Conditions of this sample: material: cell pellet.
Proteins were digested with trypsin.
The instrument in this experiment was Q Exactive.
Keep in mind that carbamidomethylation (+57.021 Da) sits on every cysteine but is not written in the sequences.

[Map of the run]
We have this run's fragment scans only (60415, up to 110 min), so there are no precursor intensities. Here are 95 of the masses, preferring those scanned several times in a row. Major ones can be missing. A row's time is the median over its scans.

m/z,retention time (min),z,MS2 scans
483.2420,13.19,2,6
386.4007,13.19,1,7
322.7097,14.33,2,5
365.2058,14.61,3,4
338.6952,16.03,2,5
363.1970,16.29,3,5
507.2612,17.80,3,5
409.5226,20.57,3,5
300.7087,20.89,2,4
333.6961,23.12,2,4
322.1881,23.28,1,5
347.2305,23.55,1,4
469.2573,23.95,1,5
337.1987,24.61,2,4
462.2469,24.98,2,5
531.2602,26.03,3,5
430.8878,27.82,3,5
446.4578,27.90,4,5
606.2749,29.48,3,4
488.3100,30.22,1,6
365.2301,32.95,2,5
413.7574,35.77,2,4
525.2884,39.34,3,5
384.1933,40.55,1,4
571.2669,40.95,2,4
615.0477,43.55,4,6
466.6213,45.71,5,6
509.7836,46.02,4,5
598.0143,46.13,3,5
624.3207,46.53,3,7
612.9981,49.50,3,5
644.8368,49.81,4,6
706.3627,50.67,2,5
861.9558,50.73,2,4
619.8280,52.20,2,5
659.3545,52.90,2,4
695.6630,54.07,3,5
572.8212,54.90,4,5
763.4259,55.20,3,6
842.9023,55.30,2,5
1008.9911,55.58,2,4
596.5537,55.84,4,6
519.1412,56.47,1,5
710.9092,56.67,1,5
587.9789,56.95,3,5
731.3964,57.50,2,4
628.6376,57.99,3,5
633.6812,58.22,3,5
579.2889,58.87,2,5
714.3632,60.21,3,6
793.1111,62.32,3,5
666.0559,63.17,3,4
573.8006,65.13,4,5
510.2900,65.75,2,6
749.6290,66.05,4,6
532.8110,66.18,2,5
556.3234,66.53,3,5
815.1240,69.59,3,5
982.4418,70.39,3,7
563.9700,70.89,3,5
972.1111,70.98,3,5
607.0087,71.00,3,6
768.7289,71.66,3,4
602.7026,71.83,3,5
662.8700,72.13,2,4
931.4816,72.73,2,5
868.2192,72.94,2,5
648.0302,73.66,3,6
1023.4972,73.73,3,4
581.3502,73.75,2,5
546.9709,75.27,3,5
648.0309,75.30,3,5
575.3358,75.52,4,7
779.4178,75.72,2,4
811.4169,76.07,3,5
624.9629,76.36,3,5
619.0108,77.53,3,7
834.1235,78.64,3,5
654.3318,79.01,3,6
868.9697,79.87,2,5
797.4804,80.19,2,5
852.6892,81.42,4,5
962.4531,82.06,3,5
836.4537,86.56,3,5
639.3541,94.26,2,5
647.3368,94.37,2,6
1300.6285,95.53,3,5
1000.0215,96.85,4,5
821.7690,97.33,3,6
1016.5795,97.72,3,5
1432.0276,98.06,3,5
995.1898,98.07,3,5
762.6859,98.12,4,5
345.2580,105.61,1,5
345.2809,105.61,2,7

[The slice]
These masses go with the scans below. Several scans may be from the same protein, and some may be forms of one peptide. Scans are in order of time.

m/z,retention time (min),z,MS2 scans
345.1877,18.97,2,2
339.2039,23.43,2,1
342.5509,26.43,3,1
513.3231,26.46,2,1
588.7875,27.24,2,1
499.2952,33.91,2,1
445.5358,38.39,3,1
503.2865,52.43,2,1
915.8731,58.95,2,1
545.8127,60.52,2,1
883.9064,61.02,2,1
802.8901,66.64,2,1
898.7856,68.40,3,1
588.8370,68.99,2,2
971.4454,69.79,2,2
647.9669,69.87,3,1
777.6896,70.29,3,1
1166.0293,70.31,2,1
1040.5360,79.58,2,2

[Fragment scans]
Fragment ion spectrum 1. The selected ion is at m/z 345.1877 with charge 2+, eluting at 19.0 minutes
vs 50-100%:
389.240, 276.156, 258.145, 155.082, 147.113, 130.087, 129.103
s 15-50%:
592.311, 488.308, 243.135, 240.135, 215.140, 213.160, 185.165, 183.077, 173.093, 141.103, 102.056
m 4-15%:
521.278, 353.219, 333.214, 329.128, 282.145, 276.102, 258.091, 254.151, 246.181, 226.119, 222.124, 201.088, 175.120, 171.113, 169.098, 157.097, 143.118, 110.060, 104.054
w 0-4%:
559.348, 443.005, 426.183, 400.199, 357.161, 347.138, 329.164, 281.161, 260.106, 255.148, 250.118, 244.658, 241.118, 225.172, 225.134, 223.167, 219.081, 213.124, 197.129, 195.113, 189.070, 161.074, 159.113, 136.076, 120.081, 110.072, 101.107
Candidate peptides: unassigned

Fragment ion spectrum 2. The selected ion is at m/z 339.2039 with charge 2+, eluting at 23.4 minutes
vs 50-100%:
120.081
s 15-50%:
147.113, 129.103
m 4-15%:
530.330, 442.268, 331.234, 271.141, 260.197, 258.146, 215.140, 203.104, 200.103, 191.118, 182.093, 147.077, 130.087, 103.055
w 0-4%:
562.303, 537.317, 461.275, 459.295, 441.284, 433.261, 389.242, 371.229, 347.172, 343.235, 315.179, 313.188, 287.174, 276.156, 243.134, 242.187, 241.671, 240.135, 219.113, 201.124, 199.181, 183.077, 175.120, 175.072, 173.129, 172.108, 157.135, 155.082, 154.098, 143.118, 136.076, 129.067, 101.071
Candidate peptides: {"AGAFLAK": "55%", "none of these": "45%"}
Explained peaks: imm. F = 120.081; y1-H2O = 129.103; y1 = 147.113; y1-NH3 = 130.087; b3 = 200.103; int(AF-CO) = 191.118; y3 = 331.234; b3-H2O = 182.093; a2 = 101.071; b2 = 129.067; a3 = 172.108; y4-NH3 = 461.275; int(AF) = 219.113; y2-NH3 = 201.124; b4 = 347.172

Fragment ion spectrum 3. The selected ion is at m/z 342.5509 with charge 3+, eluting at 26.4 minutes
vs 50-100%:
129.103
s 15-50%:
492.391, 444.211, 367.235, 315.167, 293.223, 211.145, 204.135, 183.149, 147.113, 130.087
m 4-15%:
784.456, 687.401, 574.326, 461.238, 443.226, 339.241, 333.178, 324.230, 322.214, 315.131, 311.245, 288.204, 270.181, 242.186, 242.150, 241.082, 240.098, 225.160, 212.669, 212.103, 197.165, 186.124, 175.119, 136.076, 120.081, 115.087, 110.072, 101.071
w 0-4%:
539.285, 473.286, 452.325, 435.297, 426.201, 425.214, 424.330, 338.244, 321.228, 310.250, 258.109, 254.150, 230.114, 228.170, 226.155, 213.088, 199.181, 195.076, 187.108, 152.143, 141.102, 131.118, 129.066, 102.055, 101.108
Candidate peptides: {"IKPLLQEGK": "99%"}
Explained peaks: y1-H2O = 129.103; y4-NH3 = 444.211; y2 = 204.135; y3-H2O = 315.167; y1 = 147.113; y1-NH3 = 130.087; y2-H2O = 186.124; y4-H2O = 443.226; b3 = 339.241; y7 = 784.456; y5 = 574.326; y4 = 461.238; y6 = 687.401; int(PLL) = 324.230; y3 = 333.178; a3 = 311.245; imm. Q = 101.071; b2-NH3 = 225.160; int(QEG) = 315.131; b3-NH3 = 322.214; b2 = 242.186; b4 = 452.325; b3-H2O = 321.228; y2-NH3 = 187.108; imm. E = 102.055; a4 = 424.330; imm. K = 101.108; b4-NH3 = 435.297

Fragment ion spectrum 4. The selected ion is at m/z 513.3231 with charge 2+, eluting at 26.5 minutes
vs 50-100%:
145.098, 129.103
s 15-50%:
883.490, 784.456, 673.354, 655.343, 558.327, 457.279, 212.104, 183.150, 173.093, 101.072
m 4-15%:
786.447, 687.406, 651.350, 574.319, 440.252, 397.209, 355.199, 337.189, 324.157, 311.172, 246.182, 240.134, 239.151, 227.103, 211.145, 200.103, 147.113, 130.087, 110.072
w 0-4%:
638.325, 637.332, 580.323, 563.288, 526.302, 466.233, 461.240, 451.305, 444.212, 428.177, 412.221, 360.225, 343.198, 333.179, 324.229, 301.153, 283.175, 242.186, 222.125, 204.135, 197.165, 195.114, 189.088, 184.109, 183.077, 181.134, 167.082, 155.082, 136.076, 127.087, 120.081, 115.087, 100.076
Same neutral mass as scan 3, at another charge and at about the same time. Shared peaks include scan 3's b2, y1, y2, y3, y4, y5, y6 and y7.
Candidate peptides: {"IKPLLQEGK": "90%"}
Explained peaks: y1-H2O = 129.103; y7 = 784.456; imm. Q = 101.072; y5 = 574.319; y1 = 147.113; y1-NH3 = 130.087; y6 = 687.406; y2 = 204.135; y4-NH3 = 444.212; y4 = 461.240; y3 = 333.179; b2 = 242.186
Apparently also in the isolation window: TAQKPEPIDTPNVK, 3+, precursor 513.28. Ions: b2 = 173.093; y2 = 246.182; b3 = 301.153; y3 = 360.225; y4 = 457.279; b5 = 526.302; y5 = 558.327; b6 = 655.343; y6 = 673.354; y8 = 883.490

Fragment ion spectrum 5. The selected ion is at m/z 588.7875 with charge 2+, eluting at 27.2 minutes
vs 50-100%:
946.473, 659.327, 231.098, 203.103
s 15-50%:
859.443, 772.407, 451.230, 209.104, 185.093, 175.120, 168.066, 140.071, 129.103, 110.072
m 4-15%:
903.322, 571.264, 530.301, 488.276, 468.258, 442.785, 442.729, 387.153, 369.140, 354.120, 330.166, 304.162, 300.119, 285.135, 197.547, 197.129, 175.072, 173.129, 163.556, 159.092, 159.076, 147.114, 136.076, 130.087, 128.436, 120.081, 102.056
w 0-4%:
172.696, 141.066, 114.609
Candidate peptides: {"TESSIAHFER": "99%"}
Explained peaks: y5 = 659.327; a2 = 203.103; y8 = 946.473; b2 = 231.098; y1 = 175.120; y7 = 859.443; imm. H = 110.072; y3 = 451.230; y6 = 772.407; int(AH) = 209.104; b4-H2O = 387.153; imm. F = 120.081; imm. E = 102.056; b3-H2O = 300.119; int(HF) = 285.135; y5++ = 330.166; y2 = 304.162; int(SS) = 175.072

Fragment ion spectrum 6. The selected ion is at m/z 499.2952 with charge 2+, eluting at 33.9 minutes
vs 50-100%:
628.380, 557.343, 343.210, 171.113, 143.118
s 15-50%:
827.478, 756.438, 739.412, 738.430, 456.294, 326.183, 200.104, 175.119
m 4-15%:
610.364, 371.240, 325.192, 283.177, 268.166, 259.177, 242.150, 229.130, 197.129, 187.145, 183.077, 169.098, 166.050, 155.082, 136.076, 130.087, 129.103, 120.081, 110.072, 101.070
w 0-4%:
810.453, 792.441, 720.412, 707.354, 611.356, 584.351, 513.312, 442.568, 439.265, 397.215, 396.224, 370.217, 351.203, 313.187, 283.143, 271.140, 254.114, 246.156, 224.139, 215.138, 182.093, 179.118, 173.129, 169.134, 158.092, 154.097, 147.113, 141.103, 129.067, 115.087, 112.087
Candidate peptides: {"GLAQATLPAR": "99%"}
Explained peaks: y6 = 628.380; a2 = 143.118; y5 = 557.343; b2 = 171.113; y3 = 343.210; y3-NH3 = 326.183; int(AQ) = 200.104; y8 = 827.478; y1 = 175.119; y7 = 756.438; y7-NH3 = 739.412; y7-H2O = 738.430; y4 = 456.294; imm. Q = 101.070; b3 = 242.150; y6-H2O = 610.364; int(TL-CO) = 187.145; int(PA) = 169.098; int(TL-H2O) = 197.129; y2-NH3 = 229.130; int(AQA) = 271.140; y1-NH3 = 158.092; int(LAQ) = 313.187; y8-NH3 = 810.453; int(PA-CO) = 141.103; y4-NH3 = 439.265; y2 = 246.156; b3-H2O = 224.139; int(TL) = 215.138; imm. R-NH3 = 112.087; y6-NH3 = 611.356

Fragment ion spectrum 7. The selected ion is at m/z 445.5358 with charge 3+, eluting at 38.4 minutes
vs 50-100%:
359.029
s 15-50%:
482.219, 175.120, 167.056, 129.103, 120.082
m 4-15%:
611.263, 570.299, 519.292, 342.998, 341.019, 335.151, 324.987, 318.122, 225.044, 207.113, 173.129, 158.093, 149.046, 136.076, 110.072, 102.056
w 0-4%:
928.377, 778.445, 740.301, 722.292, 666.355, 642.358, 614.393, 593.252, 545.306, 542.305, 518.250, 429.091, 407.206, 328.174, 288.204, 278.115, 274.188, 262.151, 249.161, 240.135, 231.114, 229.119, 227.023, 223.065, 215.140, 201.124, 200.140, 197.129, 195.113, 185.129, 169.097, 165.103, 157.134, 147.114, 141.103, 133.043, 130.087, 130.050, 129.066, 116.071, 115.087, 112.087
Candidate peptides: {"MKFSTEEFCR": "99%"}
Explained peaks: imm. F = 120.082; y1 = 175.120; y3 = 482.219; y4 = 611.263; imm. E = 102.056; y2 = 335.151; y1-NH3 = 158.093; y2-NH3 = 318.122; imm. C(cam) = 133.043; y4-H2O = 593.252; y5-H2O = 722.292; y5 = 740.301; b3 = 407.206; imm. R-NH3 = 112.087; y7 = 928.377

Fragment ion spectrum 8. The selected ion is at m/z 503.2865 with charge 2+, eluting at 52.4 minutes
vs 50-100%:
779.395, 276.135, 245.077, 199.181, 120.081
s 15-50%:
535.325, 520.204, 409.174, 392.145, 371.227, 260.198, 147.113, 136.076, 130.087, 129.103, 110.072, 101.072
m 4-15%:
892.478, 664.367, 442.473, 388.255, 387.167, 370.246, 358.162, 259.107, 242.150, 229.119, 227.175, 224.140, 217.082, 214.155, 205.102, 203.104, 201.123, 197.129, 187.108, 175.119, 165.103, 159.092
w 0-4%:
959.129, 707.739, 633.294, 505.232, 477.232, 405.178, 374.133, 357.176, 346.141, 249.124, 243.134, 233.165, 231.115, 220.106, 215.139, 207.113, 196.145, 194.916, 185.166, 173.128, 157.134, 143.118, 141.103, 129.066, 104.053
Candidate peptides: {"LLDEFQIK": "99%"}
Explained peaks: a2 = 199.181; imm. F = 120.081; int(FQ) = 276.135; int(DE) = 245.077; y6 = 779.395; y1-H2O = 129.103; int(DEF) = 392.145; y1 = 147.113; y2 = 260.198; y4 = 535.325; imm. Q = 101.072; y1-NH3 = 130.087; int(DEFQ) = 520.204; y3-NH3 = 371.227; int(LD) = 229.119; int(DE-CO) = 217.082; y3 = 388.255; b2 = 227.175; y7 = 892.478; y5 = 664.367; int(LDE) = 358.162; int(LD-CO) = 201.123; y3-H2O = 370.246; int(QI-CO) = 214.155; int(QI) = 242.150; int(EFQ-H2O) = 387.167; int(EFQ) = 405.178; int(DEF-H2O) = 374.133; int(LDEF) = 505.232

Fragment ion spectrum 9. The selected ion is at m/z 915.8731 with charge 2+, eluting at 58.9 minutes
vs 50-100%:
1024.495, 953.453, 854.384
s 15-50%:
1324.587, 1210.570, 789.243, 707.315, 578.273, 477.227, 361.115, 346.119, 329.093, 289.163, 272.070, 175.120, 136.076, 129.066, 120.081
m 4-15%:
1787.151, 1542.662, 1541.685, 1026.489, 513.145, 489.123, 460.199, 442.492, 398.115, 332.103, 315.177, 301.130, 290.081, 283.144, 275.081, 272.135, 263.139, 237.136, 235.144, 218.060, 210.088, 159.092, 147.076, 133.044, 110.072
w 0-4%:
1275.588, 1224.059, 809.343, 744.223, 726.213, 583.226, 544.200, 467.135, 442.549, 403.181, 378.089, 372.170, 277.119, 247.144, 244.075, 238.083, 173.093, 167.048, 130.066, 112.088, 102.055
Candidate peptides: {"ECGCNWAVFETGMGGR": "99%"}
Explained peaks: y8 = 854.384; y10 = 1024.495; y9 = 953.453; y6 = 578.273; y11 = 1210.570; y7 = 707.315; b2-H2O = 272.070; b6-H2O = 789.243; y5 = 477.227; b3-H2O = 329.093; y1 = 175.120; imm. F = 120.081; y3 = 289.163; imm. C(cam) = 133.044; int(GCN) = 332.103; int(CN) = 275.081; y3-NH3 = 272.135; imm. W = 159.092; int(CG) = 218.060; y5-NH3 = 460.199; b2 = 290.081; b4-H2O = 489.123; int(NW) = 301.130; int(CGC) = 378.089; int(FE) = 277.119; int(VF) = 247.144; imm. R-NH3 = 112.088; a1 = 102.055; y4-NH3 = 403.181; int(NWA) = 372.170

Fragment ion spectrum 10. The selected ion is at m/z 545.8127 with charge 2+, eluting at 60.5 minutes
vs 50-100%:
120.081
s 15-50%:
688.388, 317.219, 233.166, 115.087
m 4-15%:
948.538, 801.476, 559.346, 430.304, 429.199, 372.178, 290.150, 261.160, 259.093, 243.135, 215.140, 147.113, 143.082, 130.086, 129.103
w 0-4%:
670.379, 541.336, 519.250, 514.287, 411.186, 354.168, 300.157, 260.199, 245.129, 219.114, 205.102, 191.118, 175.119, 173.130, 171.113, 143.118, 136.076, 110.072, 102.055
Candidate peptides: {"AAFLEEIGLK": "99%"}
Explained peaks: imm. F = 120.081; y6 = 688.388; y3 = 317.219; a2 = 115.087; int(FL-CO) = 233.166; y7 = 801.476; y1 = 147.113; y4 = 430.304; b2 = 143.082; y1-H2O = 129.103; y5 = 559.346; int(LEE) = 372.178; b3 = 290.150; y8 = 948.538; y1-NH3 = 130.086; int(LE) = 243.135; int(EE) = 259.093; int(FL) = 261.160; int(EEIG) = 429.199; int(LE-CO) = 215.140; int(AF-CO) = 191.118; y2 = 260.199; y6-H2O = 670.379; int(LEE-H2O) = 354.168; int(AF) = 219.114; int(IG-CO) = 143.118; imm. E = 102.055; int(FLEE) = 519.250; y5-H2O = 541.336; int(EIG) = 300.157; int(IG) = 171.113

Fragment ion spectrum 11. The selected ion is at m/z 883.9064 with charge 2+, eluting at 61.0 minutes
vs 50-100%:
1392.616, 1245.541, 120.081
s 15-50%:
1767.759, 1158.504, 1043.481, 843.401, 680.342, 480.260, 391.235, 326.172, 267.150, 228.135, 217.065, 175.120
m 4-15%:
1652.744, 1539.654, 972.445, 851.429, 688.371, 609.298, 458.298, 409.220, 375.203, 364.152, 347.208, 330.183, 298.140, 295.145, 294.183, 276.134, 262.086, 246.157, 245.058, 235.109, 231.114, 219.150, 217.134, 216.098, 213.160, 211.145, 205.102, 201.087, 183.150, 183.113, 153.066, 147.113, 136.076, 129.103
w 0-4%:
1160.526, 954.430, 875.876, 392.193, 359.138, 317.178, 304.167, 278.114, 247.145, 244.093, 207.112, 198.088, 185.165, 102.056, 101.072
Candidate peptides: {"AGVFFSDAEYAEAYAR": "99%"}
Explained peaks: imm. F = 120.081; y11 = 1245.541; y12 = 1392.616; y9 = 1043.481; b3 = 228.135; y7 = 843.401; y1 = 175.120; b11 = 1158.504; int(FF-CO) = 267.150; y4 = 480.260; y6 = 680.342; imm. Y = 136.076; int(FF) = 295.145; y8 = 972.445; a4 = 347.208; int(FS) = 235.109; int(AEY) = 364.152; b6 = 609.298; int(VF-CO) = 219.150; y3 = 409.220; int(AE) = 201.087; y2 = 246.157; b4 = 375.203; a2 = 101.072; imm. E = 102.056; int(VF) = 247.145; int(FS-CO) = 207.112; int(GVF) = 304.167; y3-NH3 = 392.193; y8-H2O = 954.430
Apparently also in the isolation window: M[+15.9949]NPLDLSQYPAEPFK, 2+, precursor 883.43. Ions: y1 = 147.113; b2 = 262.086; y2 = 294.183; b3 = 359.138; y3 = 391.235; y6 = 688.371; y7 = 851.429

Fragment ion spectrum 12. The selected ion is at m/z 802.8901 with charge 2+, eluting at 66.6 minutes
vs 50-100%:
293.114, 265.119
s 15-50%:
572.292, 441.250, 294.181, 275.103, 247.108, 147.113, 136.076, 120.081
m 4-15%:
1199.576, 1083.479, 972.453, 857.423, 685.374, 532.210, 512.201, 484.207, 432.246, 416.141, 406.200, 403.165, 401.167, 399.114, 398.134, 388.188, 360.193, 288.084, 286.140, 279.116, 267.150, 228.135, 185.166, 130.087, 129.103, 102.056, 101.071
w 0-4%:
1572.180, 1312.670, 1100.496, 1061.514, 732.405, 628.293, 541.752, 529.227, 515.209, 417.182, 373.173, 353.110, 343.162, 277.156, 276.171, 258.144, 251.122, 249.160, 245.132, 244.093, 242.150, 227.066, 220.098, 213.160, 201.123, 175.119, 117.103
Candidate peptides: {"EYIVQDGDIMFFK": "99%"}
Explained peaks: a2 = 265.119; b2 = 293.114; imm. Y = 136.076; y2 = 294.181; y3 = 441.250; y4 = 572.292; b2-H2O = 275.103; imm. F = 120.081; y1 = 147.113; y1-H2O = 129.103; y10 = 1199.576; int(IV-CO) = 185.166; y5 = 685.374; y8 = 972.453; b3-H2O = 388.188; y7 = 857.423; b3 = 406.200; y1-NH3 = 130.087; y9-NH3 = 1083.479; int(DGD) = 288.084; int(VQ) = 228.135; int(QDGD) = 416.141; int(DGDI) = 401.167; imm. Q = 101.071; int(GDI) = 286.140; int(MF) = 279.116; a1 = 102.056; int(IM) = 245.132; int(IV) = 213.160; int(MF-CO) = 251.122; int(QD) = 244.093; int(GDIM) = 417.182; y9-H2O++ = 541.752; y2-NH3 = 277.156; y2-H2O = 276.171; y11 = 1312.670; int(VQD) = 343.162

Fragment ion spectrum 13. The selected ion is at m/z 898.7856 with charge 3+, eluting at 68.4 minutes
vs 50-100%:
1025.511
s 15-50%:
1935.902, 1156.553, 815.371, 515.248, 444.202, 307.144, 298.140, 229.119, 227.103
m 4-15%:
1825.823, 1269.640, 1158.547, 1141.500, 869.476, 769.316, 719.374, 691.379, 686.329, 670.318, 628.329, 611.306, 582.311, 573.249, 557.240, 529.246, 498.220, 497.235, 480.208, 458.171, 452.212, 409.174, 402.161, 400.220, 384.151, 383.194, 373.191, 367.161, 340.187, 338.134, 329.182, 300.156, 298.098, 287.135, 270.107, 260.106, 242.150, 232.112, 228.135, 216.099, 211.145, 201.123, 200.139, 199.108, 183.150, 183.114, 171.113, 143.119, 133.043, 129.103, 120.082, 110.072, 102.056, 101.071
Candidate peptides: {"LDATNIIQPEACVLMPIELEHCK": "99%"}
Explained peaks: y8 = 1025.511; y3 = 444.202; y9 = 1156.553; int(PEA) = 298.140; int(PE) = 227.103; b2 = 229.119; y2 = 307.144; y6 = 815.371; b5 = 515.248; y16-H2O = 1935.902; b3 = 300.156; b6 = 628.329; int(PI-CO) = 183.150; y4 = 573.249; y10 = 1269.640; int(PEAC) = 458.171; int(NI-CO) = 200.139; int(NI) = 228.135; int(PIELEH) = 719.374; y5 = 686.329; imm. H = 110.072; int(TN) = 216.099; int(PEACV) = 557.240; int(PI) = 211.145; int(PIE) = 340.187; int(HC) = 298.098; a2 = 201.123; b5-NH3 = 498.220; b8 = 869.476; int(PE-CO) = 199.108; int(IQ) = 242.150; int(ATN) = 287.135; b6-NH3 = 611.306; int(CVL) = 373.191; imm. C(cam) = 133.043; int(TNI) = 329.182; b4-H2O = 383.194; imm. Q = 101.071; b5-H2O = 497.235; int(CV) = 260.106; int(ATNI) = 400.220; y1-H2O = 129.103; int(CV-CO) = 232.112; int(DATN) = 402.161; imm. E = 102.056

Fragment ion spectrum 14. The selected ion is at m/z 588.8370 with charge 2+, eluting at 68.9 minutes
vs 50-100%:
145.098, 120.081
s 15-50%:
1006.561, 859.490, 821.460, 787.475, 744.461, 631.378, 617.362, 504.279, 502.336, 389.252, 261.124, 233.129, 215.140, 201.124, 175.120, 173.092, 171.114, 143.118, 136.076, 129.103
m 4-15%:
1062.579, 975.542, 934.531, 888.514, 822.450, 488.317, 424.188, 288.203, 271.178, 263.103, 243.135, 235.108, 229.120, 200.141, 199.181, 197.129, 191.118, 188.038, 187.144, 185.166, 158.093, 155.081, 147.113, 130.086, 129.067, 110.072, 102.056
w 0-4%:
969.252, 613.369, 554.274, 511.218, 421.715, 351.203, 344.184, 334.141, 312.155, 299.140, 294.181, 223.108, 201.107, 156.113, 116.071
Candidate peptides: {"ELIGFESLLR": "99%"}
Explained peaks: imm. F = 120.081; y1 = 175.120; y5 = 617.362; a2 = 215.140; y7 = 821.460; b2 = 243.135; y2-NH3 = 271.178; a1 = 102.056; y1-NH3 = 158.093; y2 = 288.203; y4 = 488.317; y8 = 934.531; int(GFE) = 334.141
Apparently also in the isolation window: TAFDIETLLR, 2+, precursor 589.83. Ions: b2 = 173.092; y4 = 502.336; y5 = 631.378; y6 = 744.461; y7 = 859.490; y8 = 1006.561

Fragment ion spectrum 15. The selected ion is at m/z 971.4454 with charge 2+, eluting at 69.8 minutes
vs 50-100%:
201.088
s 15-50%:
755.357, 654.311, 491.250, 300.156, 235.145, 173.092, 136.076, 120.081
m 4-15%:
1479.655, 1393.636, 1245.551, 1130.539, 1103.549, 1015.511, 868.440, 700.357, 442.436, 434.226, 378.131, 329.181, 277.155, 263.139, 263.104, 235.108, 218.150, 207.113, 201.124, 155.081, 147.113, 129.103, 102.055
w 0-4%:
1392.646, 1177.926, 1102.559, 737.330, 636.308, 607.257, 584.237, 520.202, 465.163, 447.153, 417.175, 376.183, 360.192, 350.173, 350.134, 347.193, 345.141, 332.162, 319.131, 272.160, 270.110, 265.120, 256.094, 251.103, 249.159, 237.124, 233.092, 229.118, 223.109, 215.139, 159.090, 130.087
Candidate peptides: {"AEVYSFDDFLTYGSEAK": "99%"}
Explained peaks: b2 = 201.088; imm. Y = 136.076; a2 = 173.092; y7 = 755.357; b3 = 300.156; imm. F = 120.081; y6 = 654.311; y5 = 491.250; int(VY-CO) = 235.145; y4 = 434.226; y13 = 1479.655; y8 = 868.440; int(FDD) = 378.131; y2 = 218.150; int(SF) = 235.108; imm. E = 102.055; y1-H2O = 129.103; y1 = 147.113; int(SF-CO) = 207.113; y9 = 1015.511; y10 = 1130.539; int(VY) = 263.139; y3-H2O = 329.181; y2-NH3 = 201.124; int(FD) = 263.104; int(YS-H2O) = 233.092; int(TY) = 265.120; y3 = 347.193; int(VYS-H2O) = 332.162; y12 = 1392.646; int(YS) = 251.103; int(YS-CO) = 223.109; int(LT) = 215.139; int(TY-CO) = 237.124; y1-NH3 = 130.087; y6-H2O = 636.308; int(EV) = 229.118; int(SFDD) = 465.163; a3 = 272.160; int(GSEA) = 345.141; int(SFD) = 350.134; int(VYS) = 350.173

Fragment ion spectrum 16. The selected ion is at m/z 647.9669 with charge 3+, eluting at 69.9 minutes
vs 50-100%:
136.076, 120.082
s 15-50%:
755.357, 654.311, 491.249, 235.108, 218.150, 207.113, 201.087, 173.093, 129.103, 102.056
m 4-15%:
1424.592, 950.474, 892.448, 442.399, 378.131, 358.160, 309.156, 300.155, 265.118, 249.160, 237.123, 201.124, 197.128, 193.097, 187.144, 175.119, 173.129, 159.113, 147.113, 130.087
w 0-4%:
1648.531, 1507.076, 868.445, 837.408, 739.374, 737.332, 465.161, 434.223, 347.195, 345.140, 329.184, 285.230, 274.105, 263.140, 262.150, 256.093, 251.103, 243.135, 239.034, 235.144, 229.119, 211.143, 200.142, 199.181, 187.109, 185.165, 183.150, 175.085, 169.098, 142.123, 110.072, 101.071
The same neutral mass as scan 15, at another charge and at about the same time. The peaks in common include that scan's y1, y2, y3, y4, y5, y6, y7 and y8.
Candidate peptides: {"AEVYSFDDFLTYGSEAK": "99%"}
Explained peaks: imm. Y = 136.076; imm. F = 120.082; b2 = 201.087; int(SF-CO) = 207.113; y5 = 491.249; y7 = 755.357; y1-H2O = 129.103; a2 = 173.093; int(SF) = 235.108; y2 = 218.150; y6 = 654.311; imm. E = 102.056; y5-H2O++ = 237.123; y1-NH3 = 130.087; y1 = 147.113; y2-NH3 = 201.124; b3 = 300.155; int(TY) = 265.118; int(FDD) = 378.131; int(EV) = 229.119; int(GSE) = 274.105; int(SFDD) = 465.161; int(GSEA) = 345.140; y8 = 868.445; int(VY-CO) = 235.144; int(GSE-H2O) = 256.093; y4 = 434.223; int(YS) = 251.103; int(VY) = 263.140; y3-H2O = 329.184; y2-H2O = 200.142; y3 = 347.195

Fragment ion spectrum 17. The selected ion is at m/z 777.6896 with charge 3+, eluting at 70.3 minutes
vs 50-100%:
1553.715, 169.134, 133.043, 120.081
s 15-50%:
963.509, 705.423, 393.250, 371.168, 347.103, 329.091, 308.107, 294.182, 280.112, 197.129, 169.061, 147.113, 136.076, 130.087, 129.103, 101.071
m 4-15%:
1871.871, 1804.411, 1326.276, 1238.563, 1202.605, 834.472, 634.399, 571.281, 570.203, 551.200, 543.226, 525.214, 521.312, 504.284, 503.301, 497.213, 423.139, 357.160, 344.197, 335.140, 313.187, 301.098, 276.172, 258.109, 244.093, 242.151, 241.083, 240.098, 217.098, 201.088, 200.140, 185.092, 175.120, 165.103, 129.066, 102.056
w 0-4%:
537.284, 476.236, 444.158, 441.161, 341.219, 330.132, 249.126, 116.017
Candidate peptides: {"EGCPVFCFDQQEEALQVFK": "99%"}
Explained peaks: imm. F = 120.081; imm. C(cam) = 133.043; b3 = 347.103; y3++ = 197.129; y1 = 147.113; y2 = 294.182; int(FC) = 308.107; y1-H2O = 129.103; b3-H2O = 329.091; imm. Q = 101.071; y8 = 963.509; int(FC-CO) = 280.112; y3 = 393.250; y6 = 705.423; y1-NH3 = 130.087; b2-H2O = 169.061; y7 = 834.472; int(PVF) = 344.197; int(LQ) = 242.151; int(ALQ) = 313.187; y4 = 521.312; y4-NH3 = 504.284; int(DQ) = 244.093; int(QE-H2O) = 240.098; a1 = 102.056; b5 = 543.226; y5 = 634.399; b5-H2O = 525.214; int(QE) = 258.109; y4-H2O = 503.301; int(CPV) = 357.160; int(EA) = 201.088; y2-H2O = 276.172; y10-NH3 = 1202.605; int(FCFD) = 570.203; b4 = 444.158; y9-H2O++ = 537.284; int(LQV) = 341.219; int(EEA) = 330.132

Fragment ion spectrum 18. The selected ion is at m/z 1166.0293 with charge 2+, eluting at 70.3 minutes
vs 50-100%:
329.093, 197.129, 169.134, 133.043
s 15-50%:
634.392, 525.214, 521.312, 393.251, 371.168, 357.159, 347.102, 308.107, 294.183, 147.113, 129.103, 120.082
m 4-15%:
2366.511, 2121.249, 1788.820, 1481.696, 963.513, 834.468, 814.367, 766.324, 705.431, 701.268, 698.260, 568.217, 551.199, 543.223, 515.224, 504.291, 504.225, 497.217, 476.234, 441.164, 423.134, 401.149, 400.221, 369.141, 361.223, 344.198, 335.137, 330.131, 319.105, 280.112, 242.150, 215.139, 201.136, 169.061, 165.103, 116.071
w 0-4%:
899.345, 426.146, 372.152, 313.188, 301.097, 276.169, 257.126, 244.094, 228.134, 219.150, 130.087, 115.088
The same neutral mass as scan 17, at another charge and at about the same time. Shared peaks include scan 17's y1, y2, y3, y4, y5, y6, y7 and y8.
Candidate peptides: {"EGCPVFCFDQQEEALQVFK": "99%"}
Explained peaks: imm. C(cam) = 133.043; b3-H2O = 329.093; b3 = 347.102; y2 = 294.183; imm. F = 120.082; y1 = 147.113; y5 = 634.392; y4 = 521.312; y3 = 393.251; int(CPV) = 357.159; y1-H2O = 129.103; b5-H2O = 525.214; b2-H2O = 169.061; int(PVF) = 344.198; y7 = 834.468; y6 = 705.431; b5 = 543.223; y14 = 1788.820; y8 = 963.513; y4-NH3 = 504.291; int(CPVF) = 504.225; int(PVFCFD) = 766.324; a3 = 319.105; int(CFD) = 423.134; int(EEA) = 330.131; b4-H2O = 426.146; y1-NH3 = 130.087; int(DQQ) = 372.152; y2-H2O = 276.169; int(ALQ) = 313.188

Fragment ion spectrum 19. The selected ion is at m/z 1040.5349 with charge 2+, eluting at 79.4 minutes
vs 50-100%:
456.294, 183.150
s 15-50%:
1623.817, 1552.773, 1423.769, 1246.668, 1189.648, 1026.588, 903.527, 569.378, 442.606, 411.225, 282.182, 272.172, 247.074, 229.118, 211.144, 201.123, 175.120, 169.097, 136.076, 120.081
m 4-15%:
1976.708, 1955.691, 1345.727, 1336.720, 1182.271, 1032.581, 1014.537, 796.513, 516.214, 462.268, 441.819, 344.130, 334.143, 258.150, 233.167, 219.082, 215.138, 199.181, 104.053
Candidate peptides: {"DMPIAESFYTENLLPAIR": "90%"}
Explained peaks: y4 = 456.294; int(PI-CO) = 183.150; y1 = 175.120; int(PI) = 211.144; y14 = 1623.817; int(PIA) = 282.182; imm. F = 120.081; imm. Y = 136.076; y5 = 569.378; b2 = 247.074; y9 = 1026.588; y12 = 1423.769; int(PA) = 169.097; int(PIAE) = 411.225; y10 = 1189.648; y13 = 1552.773; y11 = 1336.720; b3 = 344.130; y7 = 796.513; a2 = 219.082; imm. M = 104.053

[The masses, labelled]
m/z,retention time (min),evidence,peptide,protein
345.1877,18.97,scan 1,unknown,-
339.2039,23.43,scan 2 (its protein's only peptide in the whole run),AGAFLAK (uncertain),"FlgD/Vpr Ig-like domain-containing protein (A0A7W8G9X3), if the peptide is right (rests on one peptide)"
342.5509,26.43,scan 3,IKPLLQEGK,ychF
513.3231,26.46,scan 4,IKPLLQEGK,ychF
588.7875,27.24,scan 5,TESSIAHFER,Dihydrofolate synthase/folylpolyglutamate synthase (A0AAE6ISB3)
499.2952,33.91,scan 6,GLAQATLPAR,Dihydrofolate synthase/folylpolyglutamate synthase (A0AAE6ISB3)
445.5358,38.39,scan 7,MKFSTEEFCR,Dihydrofolate synthase/folylpolyglutamate synthase (A0AAE6ISB3)
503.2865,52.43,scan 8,LLDEFQIK,Dihydrofolate synthase/folylpolyglutamate synthase (A0AAE6ISB3)
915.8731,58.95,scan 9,ECGCNWAVFETGMGGR,Dihydrofolate synthase/folylpolyglutamate synthase (A0AAE6ISB3)
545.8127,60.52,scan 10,AAFLEEIGLK,ychF
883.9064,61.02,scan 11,AGVFFSDAEYAEAYAR,Dihydrofolate synthase/folylpolyglutamate synthase (A0AAE6ISB3)
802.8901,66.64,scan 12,EYIVQDGDIMFFK,ychF
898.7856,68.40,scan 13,LDATNIIQPEACVLMPIELEHCK,Dihydrofolate synthase/folylpolyglutamate synthase (A0AAE6ISB3)
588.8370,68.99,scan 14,ELIGFESLLR,rlmN
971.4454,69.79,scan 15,AEVYSFDDFLTYGSEAK,ychF
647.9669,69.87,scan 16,AEVYSFDDFLTYGSEAK,ychF
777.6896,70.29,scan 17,EGCPVFCFDQQEEALQVFK,Dihydrofolate synthase/folylpolyglutamate synthase (A0AAE6ISB3)
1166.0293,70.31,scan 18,EGCPVFCFDQQEEALQVFK,Dihydrofolate synthase/folylpolyglutamate synthase (A0AAE6ISB3)
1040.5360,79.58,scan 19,DMPIAESFYTENLLPAIR,PHP domain protein (A0A0B7GZX9)

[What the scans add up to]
- Scans 3, 4, 10, 12, 15 and 16: 4 peptides of Ribosome-binding ATPase YchF (ychF, A0A7H8VQD1, Treponema phagedenis). These scans cover residues 171-179, 258-267, 324-340 and 353-365 of its 368 residues.
- Scans 5, 6, 7, 8, 9, 11, 13, 17 and 18: 8 peptides of Dihydrofolate synthase/folylpolyglutamate synthase (FUT82_04600, A0AAE6ISB3, Treponema phagedenis). These scans cover residues 1-10, 93-108, 141-179, 198-216, 236-245, 271-278 and 302-311 of its 452 residues.